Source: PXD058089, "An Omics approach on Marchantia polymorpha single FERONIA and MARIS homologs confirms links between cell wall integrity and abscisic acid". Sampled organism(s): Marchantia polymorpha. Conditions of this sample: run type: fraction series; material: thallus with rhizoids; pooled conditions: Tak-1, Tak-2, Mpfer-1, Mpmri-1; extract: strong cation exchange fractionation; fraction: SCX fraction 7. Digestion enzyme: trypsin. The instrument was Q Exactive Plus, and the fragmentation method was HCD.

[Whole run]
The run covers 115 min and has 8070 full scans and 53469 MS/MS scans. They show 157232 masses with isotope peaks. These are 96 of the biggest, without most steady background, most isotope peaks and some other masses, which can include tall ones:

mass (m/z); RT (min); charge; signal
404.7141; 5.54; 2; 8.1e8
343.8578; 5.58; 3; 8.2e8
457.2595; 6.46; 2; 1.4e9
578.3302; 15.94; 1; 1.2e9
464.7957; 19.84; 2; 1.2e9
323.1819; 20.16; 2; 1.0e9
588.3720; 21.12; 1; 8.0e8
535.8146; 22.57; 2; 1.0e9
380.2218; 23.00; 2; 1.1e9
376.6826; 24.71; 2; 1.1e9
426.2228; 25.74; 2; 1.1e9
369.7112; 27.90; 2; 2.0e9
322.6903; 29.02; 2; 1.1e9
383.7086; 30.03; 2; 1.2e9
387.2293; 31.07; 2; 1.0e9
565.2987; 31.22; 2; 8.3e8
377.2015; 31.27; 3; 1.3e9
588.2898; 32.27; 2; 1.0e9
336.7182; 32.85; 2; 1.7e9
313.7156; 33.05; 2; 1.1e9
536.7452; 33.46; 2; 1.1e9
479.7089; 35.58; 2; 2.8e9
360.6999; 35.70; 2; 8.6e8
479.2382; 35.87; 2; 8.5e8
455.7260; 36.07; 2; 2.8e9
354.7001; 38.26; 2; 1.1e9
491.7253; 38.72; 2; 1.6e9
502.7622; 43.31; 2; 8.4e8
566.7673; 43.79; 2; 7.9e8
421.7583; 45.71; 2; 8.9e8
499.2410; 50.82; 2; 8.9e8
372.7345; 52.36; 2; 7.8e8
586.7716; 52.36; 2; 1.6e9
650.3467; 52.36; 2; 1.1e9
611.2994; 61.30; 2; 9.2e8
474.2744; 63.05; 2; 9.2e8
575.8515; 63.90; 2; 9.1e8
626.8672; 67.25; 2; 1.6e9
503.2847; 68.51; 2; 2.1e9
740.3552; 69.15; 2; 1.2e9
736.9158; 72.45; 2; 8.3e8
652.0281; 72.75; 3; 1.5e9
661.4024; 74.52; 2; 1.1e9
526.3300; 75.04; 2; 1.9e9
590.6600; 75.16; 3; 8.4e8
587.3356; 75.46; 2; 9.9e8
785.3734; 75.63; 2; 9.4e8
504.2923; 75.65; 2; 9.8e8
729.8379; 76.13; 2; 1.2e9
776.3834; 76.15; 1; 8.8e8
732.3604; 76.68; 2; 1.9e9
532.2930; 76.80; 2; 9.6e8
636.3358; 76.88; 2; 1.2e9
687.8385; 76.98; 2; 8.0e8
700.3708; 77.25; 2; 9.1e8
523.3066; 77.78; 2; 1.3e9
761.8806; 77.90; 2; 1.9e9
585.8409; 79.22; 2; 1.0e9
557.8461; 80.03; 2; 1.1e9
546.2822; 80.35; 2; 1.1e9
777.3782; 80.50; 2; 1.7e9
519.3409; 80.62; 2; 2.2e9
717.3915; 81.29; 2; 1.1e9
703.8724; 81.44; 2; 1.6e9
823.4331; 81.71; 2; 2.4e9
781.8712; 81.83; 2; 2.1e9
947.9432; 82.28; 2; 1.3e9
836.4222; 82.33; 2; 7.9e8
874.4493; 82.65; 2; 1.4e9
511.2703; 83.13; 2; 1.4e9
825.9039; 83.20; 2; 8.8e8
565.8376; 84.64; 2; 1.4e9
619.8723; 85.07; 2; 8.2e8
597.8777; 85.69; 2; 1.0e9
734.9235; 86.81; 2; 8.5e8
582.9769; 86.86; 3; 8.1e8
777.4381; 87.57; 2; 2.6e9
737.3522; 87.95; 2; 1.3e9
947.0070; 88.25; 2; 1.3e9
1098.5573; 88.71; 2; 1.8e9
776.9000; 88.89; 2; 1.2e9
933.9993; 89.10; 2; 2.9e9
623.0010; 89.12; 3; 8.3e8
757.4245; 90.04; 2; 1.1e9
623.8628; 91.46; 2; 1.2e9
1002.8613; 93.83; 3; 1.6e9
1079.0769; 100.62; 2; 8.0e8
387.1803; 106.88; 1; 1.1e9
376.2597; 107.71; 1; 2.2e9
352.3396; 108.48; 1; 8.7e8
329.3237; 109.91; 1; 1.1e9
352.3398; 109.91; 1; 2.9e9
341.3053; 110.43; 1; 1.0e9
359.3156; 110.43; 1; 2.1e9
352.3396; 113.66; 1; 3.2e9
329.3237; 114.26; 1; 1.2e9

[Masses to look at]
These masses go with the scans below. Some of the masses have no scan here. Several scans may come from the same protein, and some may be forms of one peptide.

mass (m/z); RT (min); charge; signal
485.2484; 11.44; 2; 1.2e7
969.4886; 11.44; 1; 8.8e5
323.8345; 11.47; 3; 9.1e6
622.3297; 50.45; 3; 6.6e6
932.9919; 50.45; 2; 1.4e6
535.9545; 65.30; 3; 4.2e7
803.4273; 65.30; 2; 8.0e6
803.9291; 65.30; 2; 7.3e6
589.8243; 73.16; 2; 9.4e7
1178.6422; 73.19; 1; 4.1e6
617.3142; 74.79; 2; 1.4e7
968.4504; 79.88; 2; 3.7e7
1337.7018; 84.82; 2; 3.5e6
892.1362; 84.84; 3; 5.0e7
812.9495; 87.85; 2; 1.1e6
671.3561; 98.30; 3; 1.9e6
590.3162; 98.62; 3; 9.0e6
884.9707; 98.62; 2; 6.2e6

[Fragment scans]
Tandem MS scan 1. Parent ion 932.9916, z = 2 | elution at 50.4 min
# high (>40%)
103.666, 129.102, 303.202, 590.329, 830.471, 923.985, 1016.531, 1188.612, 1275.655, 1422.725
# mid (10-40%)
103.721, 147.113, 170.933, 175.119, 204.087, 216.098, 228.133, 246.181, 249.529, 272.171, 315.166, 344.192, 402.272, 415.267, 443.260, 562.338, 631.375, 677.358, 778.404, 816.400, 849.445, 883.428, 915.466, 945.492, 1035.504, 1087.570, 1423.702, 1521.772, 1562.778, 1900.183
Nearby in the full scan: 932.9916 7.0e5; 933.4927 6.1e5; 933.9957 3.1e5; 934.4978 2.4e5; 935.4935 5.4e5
Peak annotations:
* 147.113 = y1
* 246.181 = y2
* 303.202 = y3
* 402.272 = y4
* 631.375 = y6
* 830.471 = y8
* 945.492 = y9
* 1016.531 = y10
* 1087.570 = y11
* 1188.612 = y12
* 1275.655 = y13
* 1422.725 = y14
* 1521.772 = y15
* 344.192 = b3
* 443.260 = b4
* 590.329 = b5
* 677.358 = b6
* 778.404 = b7
* 849.445 = b8
* 1035.504 = b10
* 1562.778 = b15
* 129.102 = y1-H2O
* 415.267 = a4
* 923.985 = prec-H2O^2
* 216.098 = int. SQ
* 228.133 = int. QV
* 315.166 = int. SQV
Peptide: KSQVFSTAADAQTQVGVK (99%)
From: Uncharacterized protein (AXG93_1962s1700, A0A176WF98)

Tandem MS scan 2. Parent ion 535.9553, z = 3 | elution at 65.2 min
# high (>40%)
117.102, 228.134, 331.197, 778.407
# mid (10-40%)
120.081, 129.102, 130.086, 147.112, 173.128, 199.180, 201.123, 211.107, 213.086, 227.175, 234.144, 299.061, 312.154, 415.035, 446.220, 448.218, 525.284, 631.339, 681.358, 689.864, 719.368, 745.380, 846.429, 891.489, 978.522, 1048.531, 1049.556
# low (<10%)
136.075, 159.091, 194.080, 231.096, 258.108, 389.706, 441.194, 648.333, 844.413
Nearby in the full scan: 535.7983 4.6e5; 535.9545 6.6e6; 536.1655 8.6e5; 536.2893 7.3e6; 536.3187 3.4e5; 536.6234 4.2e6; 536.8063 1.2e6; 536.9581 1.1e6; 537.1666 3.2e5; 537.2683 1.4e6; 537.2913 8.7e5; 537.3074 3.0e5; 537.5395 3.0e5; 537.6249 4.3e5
Peak annotations:
* 147.112 = y1
* 234.144 = y2
* 331.197 = y3
* 446.220 = y4
* 631.339 = y6
* 778.407 = y7
* 389.706 = y7^2
* 891.489 = y8
* 978.522 = y9
* 1049.556 = y10
* 525.284 = y10^2
* 689.864 = y13^2
* 228.134 = b2
* 129.102 = y1-H2O
* 130.086 = y1-NH3
* 745.380 = y14-NH3^2
* 211.107 = b2-NH3
* 441.194 = b4-NH3
* 173.128 = int. TV-CO
* 201.123 = int. TV
* 213.086 = int. DP
* 231.096 = int. ET
* 258.108 = int. QE
* 448.218 = int. FGKD
* 120.081 = Imm-F
Peptide: VQETVASIFGKDPSK (99%)
From: Uncharacterized protein (AXG93_1962s1700, A0A176WF98)

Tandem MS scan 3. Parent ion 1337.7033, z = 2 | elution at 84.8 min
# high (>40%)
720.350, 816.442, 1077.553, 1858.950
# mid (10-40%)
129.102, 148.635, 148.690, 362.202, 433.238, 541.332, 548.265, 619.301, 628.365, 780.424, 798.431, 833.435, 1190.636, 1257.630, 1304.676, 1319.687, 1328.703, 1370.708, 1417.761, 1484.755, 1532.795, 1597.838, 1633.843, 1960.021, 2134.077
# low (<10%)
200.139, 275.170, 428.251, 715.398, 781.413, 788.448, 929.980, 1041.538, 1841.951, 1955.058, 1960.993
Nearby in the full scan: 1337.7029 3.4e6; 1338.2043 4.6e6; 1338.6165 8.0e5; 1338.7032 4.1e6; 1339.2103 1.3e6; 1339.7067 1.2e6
Peak annotations:
* 275.170 = y3
* 362.202 = y4
* 433.238 = y5
* 548.265 = y6
* 619.301 = y7
* 720.350 = y8
* 833.435 = y9
* 1077.553 = y11
* 1190.636 = y12
* 1304.676 = y13
* 1417.761 = y14
* 1532.795 = y15
* 1633.843 = y16
* 1858.950 = y18
* 929.980 = y18^2
* 2134.077 = y21
* 200.139 = b2
* 428.251 = b4
* 541.332 = b5
* 628.365 = b6
* 715.398 = b7
* 816.442 = b8
* 1257.630 = b12
* 1370.708 = b13
* 1484.755 = b14
* 1597.838 = b15
* 1841.951 = b17
* 1955.058 = b18
* 129.102 = y1-H2O
* 798.431 = b8-H2O
* 788.448 = a8
* 1328.703 = prec-H2O^2
Peptide: AKVELSSTPQTDINLPFITADASGAK (99%)
From: Uncharacterized protein (AXG93_1962s1700, A0A176WF98)

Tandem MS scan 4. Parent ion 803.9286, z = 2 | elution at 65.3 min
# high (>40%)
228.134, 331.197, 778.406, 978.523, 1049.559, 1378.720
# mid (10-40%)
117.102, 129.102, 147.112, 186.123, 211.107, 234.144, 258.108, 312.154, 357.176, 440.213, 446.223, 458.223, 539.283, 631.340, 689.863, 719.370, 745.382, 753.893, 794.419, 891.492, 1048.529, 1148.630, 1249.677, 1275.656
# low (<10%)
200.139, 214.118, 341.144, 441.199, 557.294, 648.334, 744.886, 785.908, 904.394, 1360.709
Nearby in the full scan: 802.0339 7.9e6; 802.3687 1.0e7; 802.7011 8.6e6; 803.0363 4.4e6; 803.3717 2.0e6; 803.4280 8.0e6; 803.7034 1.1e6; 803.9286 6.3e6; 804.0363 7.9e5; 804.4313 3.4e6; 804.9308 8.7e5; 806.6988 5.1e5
Peak annotations:
* 147.112 = y1
* 234.144 = y2
* 331.197 = y3
* 446.223 = y4
* 631.340 = y6
* 778.406 = y7
* 891.492 = y8
* 978.523 = y9
* 1049.559 = y10
* 1148.630 = y11
* 1249.677 = y12
* 1378.720 = y13
* 689.863 = y13^2
* 753.893 = y14^2
* 228.134 = b2
* 357.176 = b3
* 458.223 = b4
* 557.294 = b5
* 1275.656 = b12
* 129.102 = y1-H2O
* 1360.709 = y13-H2O
* 744.886 = y14-H2O^2
* 745.382 = y14-NH3^2
* 211.107 = b2-NH3
* 440.213 = b4-H2O
* 441.199 = b4-NH3
* 539.283 = b5-H2O
* 200.139 = a2
* 794.419 = prec-H2O^2
* 186.123 = int. GK
* 258.108 = int. QE
Peptide: VQETVASIFGKDPSK picked at isotope +1 (99%)
From: Uncharacterized protein (AXG93_1962s1700, A0A176WF98)

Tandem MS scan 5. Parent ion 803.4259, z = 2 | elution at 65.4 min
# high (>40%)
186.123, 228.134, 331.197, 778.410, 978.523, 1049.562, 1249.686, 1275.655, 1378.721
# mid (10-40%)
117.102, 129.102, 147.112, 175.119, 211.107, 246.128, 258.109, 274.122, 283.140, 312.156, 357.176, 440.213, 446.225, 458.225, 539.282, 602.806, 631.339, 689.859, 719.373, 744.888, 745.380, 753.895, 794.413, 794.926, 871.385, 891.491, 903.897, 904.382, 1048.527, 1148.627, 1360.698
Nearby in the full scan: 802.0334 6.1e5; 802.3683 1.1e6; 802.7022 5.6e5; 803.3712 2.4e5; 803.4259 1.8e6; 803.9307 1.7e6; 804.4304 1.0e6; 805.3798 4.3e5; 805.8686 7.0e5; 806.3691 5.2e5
Same neutral mass as scan 2, in a different charge state and at about the same time. The peaks in common include that scan's y3, y4, y6, y7, y8, y9, y10 and y13^2.
Peak annotations:
* 147.112 = y1
* 331.197 = y3
* 446.225 = y4
* 631.339 = y6
* 778.410 = y7
* 891.491 = y8
* 978.523 = y9
* 1049.562 = y10
* 1148.627 = y11
* 1249.686 = y12
* 1378.721 = y13
* 689.859 = y13^2
* 753.895 = y14^2
* 228.134 = b2
* 357.176 = b3
* 458.225 = b4
* 1275.655 = b12
* 129.102 = y1-H2O
* 1360.698 = y13-H2O
* 744.888 = y14-H2O^2
* 745.380 = y14-NH3^2
* 211.107 = b2-NH3
* 440.213 = b4-H2O
* 539.282 = b5-H2O
* 794.413 = prec-H2O^2
* 186.123 = int. GK
* 258.109 = int. QE
Peptide: VQETVASIFGKDPSK (99%)
From: Uncharacterized protein (AXG93_1962s1700, A0A176WF98)

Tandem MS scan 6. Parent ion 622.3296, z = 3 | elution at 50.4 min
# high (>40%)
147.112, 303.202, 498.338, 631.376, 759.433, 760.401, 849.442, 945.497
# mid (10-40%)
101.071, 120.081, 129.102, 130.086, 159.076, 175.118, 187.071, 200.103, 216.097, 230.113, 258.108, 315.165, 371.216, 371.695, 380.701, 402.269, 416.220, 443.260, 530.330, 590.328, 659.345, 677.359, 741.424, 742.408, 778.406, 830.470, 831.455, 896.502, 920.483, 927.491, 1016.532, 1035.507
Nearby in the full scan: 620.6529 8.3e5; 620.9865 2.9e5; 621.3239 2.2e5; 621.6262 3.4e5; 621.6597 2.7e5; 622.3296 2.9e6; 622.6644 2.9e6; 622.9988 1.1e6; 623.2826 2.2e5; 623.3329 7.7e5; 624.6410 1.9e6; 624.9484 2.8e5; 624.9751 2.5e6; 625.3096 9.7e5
The same neutral mass as scan 1, in a different charge state and at about the same time. Recurring here: that scan's b10, y1, y3, y4, y6, y8, y9 and y10.
Peak annotations:
* 147.112 = y1
* 303.202 = y3
* 402.269 = y4
* 530.330 = y5
* 631.376 = y6
* 759.433 = y7
* 830.470 = y8
* 945.497 = y9
* 1016.532 = y10
* 443.260 = b4
* 590.328 = b5
* 677.359 = b6
* 778.406 = b7
* 849.442 = b8
* 920.483 = b9
* 1035.507 = b10
* 129.102 = y1-H2O
* 130.086 = y1-NH3
* 741.424 = y7-H2O
* 742.408 = y7-NH3
* 371.216 = y7-H2O^2
* 927.491 = y9-H2O
* 659.345 = b6-H2O
* 760.401 = b7-H2O
* 380.701 = b7-H2O^2
* 416.220 = b8-H2O^2
* 159.076 = int. AD-CO
* 187.071 = int. AD
* 200.103 = int. AQ
* 216.097 = int. SQ
* 230.113 = int. QT
* 258.108 = int. AAD
* 315.165 = int. SQV
* 101.071 = Imm-Q
* 120.081 = Imm-F
Peptide: KSQVFSTAADAQTQVGVK (99%)
From: Uncharacterized protein (AXG93_1962s1700, A0A176WF98)

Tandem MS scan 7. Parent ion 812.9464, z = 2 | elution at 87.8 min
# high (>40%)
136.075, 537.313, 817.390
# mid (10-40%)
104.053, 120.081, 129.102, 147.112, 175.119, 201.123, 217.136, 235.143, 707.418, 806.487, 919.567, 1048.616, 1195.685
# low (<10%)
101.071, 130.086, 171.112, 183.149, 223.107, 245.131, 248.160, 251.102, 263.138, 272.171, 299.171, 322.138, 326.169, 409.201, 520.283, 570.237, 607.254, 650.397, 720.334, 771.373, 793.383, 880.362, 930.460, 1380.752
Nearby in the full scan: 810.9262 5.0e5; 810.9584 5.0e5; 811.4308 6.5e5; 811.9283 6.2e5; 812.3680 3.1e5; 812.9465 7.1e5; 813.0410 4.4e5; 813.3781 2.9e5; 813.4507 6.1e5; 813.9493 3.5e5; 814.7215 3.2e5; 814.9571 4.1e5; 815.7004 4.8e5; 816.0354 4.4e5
Peak annotations:
* 175.119 = y1
* 272.171 = y2
* 537.313 = y5
* 650.397 = y6
* 707.418 = y7
* 806.487 = y8
* 919.567 = y9
* 1048.616 = y10
* 1195.685 = y11
* 1380.752 = y13
* 245.131 = b2
* 520.283 = y5-NH3
* 217.136 = a2
* 171.112 = int. LG
* 299.171 = int. LGQ
* 101.071 = Imm-Q
* 104.053 = Imm-M
* 120.081 = Imm-F
Peptide: MLGQFELVGIPPAPR (99%)
From: Uncharacterized protein (AXG93_1962s1700, A0A176WF98)

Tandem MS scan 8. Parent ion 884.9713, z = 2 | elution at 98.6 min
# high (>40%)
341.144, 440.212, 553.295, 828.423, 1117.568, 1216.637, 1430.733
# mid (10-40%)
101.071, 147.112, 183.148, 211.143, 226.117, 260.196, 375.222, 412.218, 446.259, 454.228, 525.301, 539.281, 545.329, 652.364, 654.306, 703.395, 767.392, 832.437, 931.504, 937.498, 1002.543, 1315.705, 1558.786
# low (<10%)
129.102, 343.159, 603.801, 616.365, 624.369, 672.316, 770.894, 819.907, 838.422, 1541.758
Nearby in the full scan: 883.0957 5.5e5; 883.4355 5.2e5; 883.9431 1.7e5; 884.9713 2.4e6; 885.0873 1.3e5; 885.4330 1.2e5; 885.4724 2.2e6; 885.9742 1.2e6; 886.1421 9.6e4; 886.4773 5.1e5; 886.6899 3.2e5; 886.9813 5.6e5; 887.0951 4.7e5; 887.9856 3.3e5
Peak annotations:
* 147.112 = y1
* 260.196 = y2
* 375.222 = y3
* 446.259 = y4
* 545.329 = y5
* 616.365 = y6
* 703.395 = y7
* 832.437 = y8
* 931.504 = y9
* 1002.543 = y10
* 1117.568 = y11
* 1216.637 = y12
* 1315.705 = y13
* 1430.733 = y14
* 1558.786 = y15
* 828.423 = y16^2
* 211.143 = b2
* 454.228 = b4
* 553.295 = b5
* 652.364 = b6
* 767.392 = b7
* 838.422 = b8
* 937.498 = b9
* 129.102 = y1-H2O
* 1541.758 = y15-NH3
* 770.894 = y15-H2O^2
* 819.907 = y16-NH3^2
* 183.148 = a2
* 525.301 = a5
* 624.369 = a6
* 226.117 = int. PQ
* 341.144 = int. PQD
* 343.159 = int. QDV
* 440.212 = int. PQDV
* 539.281 = int. PQDVV
* 654.306 = int. PQDVVD
* 101.071 = Imm-Q
Peptide: LPQDVVDAVESAVADLK (99%)
From: Uncharacterized protein (AXG93_1962s1700, A0A176WF98)

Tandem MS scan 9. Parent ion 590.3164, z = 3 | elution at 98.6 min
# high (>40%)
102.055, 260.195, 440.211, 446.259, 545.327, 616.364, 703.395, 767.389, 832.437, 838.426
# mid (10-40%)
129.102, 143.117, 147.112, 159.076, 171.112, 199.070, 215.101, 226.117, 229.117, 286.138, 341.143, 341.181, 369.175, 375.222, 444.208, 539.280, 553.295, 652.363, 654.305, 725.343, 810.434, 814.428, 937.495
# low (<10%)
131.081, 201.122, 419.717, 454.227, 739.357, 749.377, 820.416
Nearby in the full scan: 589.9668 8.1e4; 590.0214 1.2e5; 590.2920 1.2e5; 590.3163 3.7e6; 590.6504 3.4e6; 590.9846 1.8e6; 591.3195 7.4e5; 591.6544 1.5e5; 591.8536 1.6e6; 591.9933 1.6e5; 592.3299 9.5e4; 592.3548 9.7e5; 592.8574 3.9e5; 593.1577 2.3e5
The same neutral mass as scan 8, in a different charge state and at about the same time. Recurring here: that scan's y1, y2, y3, y4, y5, y6, y7 and y8.
Peak annotations:
* 147.112 = y1
* 260.195 = y2
* 375.222 = y3
* 446.259 = y4
* 545.327 = y5
* 616.364 = y6
* 703.395 = y7
* 832.437 = y8
* 454.227 = b4
* 553.295 = b5
* 652.363 = b6
* 767.389 = b7
* 838.426 = b8
* 937.495 = b9
* 129.102 = y1-H2O
* 814.428 = y8-H2O
* 749.377 = b7-H2O
* 820.416 = b8-H2O
* 810.434 = a8
* 131.081 = int. SA-CO
* 143.117 = int. AV-CO
* 159.076 = int. SA
* 171.112 = int. AV
* 201.122 = int. VE-CO
* 215.101 = int. DV
* 226.117 = int. PQ
* 229.117 = int. VE
* 286.138 = int. VDA
* 341.143 = int. PQD
* 440.211 = int. PQDV
* 539.280 = int. PQDVV
* 654.305 = int. PQDVVD
* 102.055 = Imm-E
Peptide: LPQDVVDAVESAVADLK (98%)
From: Uncharacterized protein (AXG93_1962s1700, A0A176WF98)

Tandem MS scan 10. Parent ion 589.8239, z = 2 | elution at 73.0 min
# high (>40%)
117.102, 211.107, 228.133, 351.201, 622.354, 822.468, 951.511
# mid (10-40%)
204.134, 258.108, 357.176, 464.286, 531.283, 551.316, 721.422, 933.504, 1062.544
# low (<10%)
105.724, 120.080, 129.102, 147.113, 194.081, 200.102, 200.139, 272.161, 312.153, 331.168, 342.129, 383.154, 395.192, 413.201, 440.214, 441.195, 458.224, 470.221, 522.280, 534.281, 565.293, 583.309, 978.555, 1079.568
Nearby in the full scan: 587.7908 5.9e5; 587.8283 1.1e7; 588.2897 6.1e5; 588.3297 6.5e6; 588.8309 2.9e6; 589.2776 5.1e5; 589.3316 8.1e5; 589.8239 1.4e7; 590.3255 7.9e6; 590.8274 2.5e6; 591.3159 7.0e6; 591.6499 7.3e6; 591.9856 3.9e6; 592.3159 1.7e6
Against scan 5, the neutral mass is about 427.20 Da lighter. The peaks in common include that scan's b2, b3, b4 and y1. Moved by the same mass: that scan's y6 to 204.134 (y2 here), y7 to 351.201 (y3 here), y8 to 464.286 (y4 here), y9 to 551.316 (y5 here), y10 to 622.354 (y6 here).
Peak annotations:
* 147.113 = y1
* 204.134 = y2
* 351.201 = y3
* 464.286 = y4
* 551.316 = y5
* 622.354 = y6
* 721.422 = y7
* 822.468 = y8
* 951.511 = y9
* 1079.568 = y10
* 228.133 = b2
* 357.176 = b3
* 458.224 = b4
* 129.102 = y1-H2O
* 933.504 = y9-H2O
* 1062.544 = y10-NH3
* 531.283 = y10-H2O^2
* 211.107 = b2-NH3
* 440.214 = b4-H2O
* 441.195 = b4-NH3
* 200.139 = a2
* 258.108 = int. QE
* 272.161 = int. TVA
* 120.080 = Imm-F
Peptide: VQETVASIFGK (99%)
From: Uncharacterized protein (AXG93_1962s1700, A0A176WF98)

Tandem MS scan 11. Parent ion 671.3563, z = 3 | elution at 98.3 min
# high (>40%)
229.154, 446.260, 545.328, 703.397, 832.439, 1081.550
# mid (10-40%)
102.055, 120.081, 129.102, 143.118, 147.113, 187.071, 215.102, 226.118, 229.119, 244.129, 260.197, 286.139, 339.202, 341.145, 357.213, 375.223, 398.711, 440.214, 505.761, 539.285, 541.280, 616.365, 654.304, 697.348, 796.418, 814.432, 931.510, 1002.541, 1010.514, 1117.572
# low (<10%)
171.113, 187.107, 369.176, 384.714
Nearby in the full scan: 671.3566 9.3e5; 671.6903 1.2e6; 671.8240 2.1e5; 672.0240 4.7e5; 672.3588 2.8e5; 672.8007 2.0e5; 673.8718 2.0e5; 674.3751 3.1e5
Compared with scan 8, the neutral mass is about 243.12 Da heavier. Shared peaks include scan 8's y4, y5, y6, y7, y8, y9, y10 and y11. Moved by the same mass: scan 8's b4 to 697.348 (b6 here), b5 to 796.418 (b7 here), b7 to 1010.514 (b9 here), b8 to 1081.550 (b10 here).
Peak annotations:
* 147.113 = y1
* 260.197 = y2
* 375.223 = y3
* 446.260 = y4
* 545.328 = y5
* 616.365 = y6
* 703.397 = y7
* 832.439 = y8
* 931.510 = y9
* 1002.541 = y10
* 1117.572 = y11
* 244.129 = b2
* 357.213 = b3
* 697.348 = b6
* 796.418 = b7
* 398.711 = b7^2
* 1010.514 = b9
* 505.761 = b9^2
* 1081.550 = b10
* 541.280 = b10^2
* 129.102 = y1-H2O
* 814.432 = y8-H2O
* 226.118 = b2-H2O
* 339.202 = b3-H2O
* 143.118 = int. AV-CO
* 171.113 = int. AV
* 187.071 = int. DA
* 187.107 = int. DV-CO
* 215.102 = int. DV
* 229.119 = int. VE
* 286.139 = int. VDA
* 341.145 = int. PQD
* 440.214 = int. PQDV
* 539.285 = int. PQDVV
* 654.304 = int. PQDVVD
* 102.055 = Imm-E
Peptide: DKLPQDVVDAVESAVADLK (99%)
From: Uncharacterized protein (AXG93_1962s1700, A0A176WF98)

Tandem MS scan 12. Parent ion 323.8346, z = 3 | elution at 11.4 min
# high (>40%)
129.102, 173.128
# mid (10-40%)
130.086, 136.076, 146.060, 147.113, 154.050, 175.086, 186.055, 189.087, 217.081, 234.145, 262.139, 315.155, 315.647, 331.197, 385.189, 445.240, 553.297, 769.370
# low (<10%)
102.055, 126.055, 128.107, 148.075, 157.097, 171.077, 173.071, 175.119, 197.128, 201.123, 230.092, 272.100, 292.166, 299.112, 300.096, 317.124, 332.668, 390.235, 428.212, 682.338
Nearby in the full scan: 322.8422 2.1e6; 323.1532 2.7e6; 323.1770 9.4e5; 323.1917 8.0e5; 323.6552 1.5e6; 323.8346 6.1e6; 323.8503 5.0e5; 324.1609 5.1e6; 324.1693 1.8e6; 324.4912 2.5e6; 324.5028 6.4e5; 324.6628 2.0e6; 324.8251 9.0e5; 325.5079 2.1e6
Peak annotations:
* 147.113 = y1
* 262.139 = y2
* 390.235 = y3
* 553.297 = y4
* 682.338 = y5
* 769.370 = y6
* 385.189 = y6^2
* 201.123 = b2
* 129.102 = y1-H2O
* 130.086 = y1-NH3
* 332.668 = y5-H2O^2
* 173.128 = a2
* 189.087 = int. SE-CO
* 217.081 = int. SE
* 292.166 = int. YK
* 102.055 = Imm-E
* 136.076 = Imm-Y
Peptide: SLSEYKDK (99%)
From: Uncharacterized protein (AXG93_1962s1700, A0A176WF98)

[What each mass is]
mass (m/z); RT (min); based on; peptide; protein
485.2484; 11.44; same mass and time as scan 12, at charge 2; SLSEYKDK; Uncharacterized protein (A0A176WF98)
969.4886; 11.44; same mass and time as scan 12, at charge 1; SLSEYKDK; Uncharacterized protein (A0A176WF98)
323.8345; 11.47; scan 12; SLSEYKDK; Uncharacterized protein (A0A176WF98)
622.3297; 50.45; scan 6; KSQVFSTAADAQTQVGVK; Uncharacterized protein (A0A176WF98)
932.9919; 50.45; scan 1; KSQVFSTAADAQTQVGVK; Uncharacterized protein (A0A176WF98)
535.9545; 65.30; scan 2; VQETVASIFGKDPSK; Uncharacterized protein (A0A176WF98)
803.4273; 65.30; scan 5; VQETVASIFGKDPSK; Uncharacterized protein (A0A176WF98)
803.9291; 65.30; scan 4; VQETVASIFGKDPSK picked at isotope +1; Uncharacterized protein (A0A176WF98)
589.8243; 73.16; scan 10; VQETVASIFGK; Uncharacterized protein (A0A176WF98)
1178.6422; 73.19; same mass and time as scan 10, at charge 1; VQETVASIFGK; Uncharacterized protein (A0A176WF98)
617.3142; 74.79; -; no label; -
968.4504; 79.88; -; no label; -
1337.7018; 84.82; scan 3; AKVELSSTPQTDINLPFITADASGAK; Uncharacterized protein (A0A176WF98)
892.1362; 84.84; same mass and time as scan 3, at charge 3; AKVELSSTPQTDINLPFITADASGAK; Uncharacterized protein (A0A176WF98)
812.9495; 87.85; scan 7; MLGQFELVGIPPAPR; Uncharacterized protein (A0A176WF98)
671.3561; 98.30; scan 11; DKLPQDVVDAVESAVADLK; Uncharacterized protein (A0A176WF98)
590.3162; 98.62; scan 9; LPQDVVDAVESAVADLK; Uncharacterized protein (A0A176WF98)
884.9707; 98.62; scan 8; LPQDVVDAVESAVADLK; Uncharacterized protein (A0A176WF98)

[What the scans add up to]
- Scans 1, 2, 3, 4, 5, 6, 7, 8, 9, 10, 11 and 12: 8 peptides of Uncharacterized protein (AXG93_1962s1700, A0A176WF98). These scans cover residues 327-352, 407-421, 480-497, 511-525 and 607-631 of its 690 residues.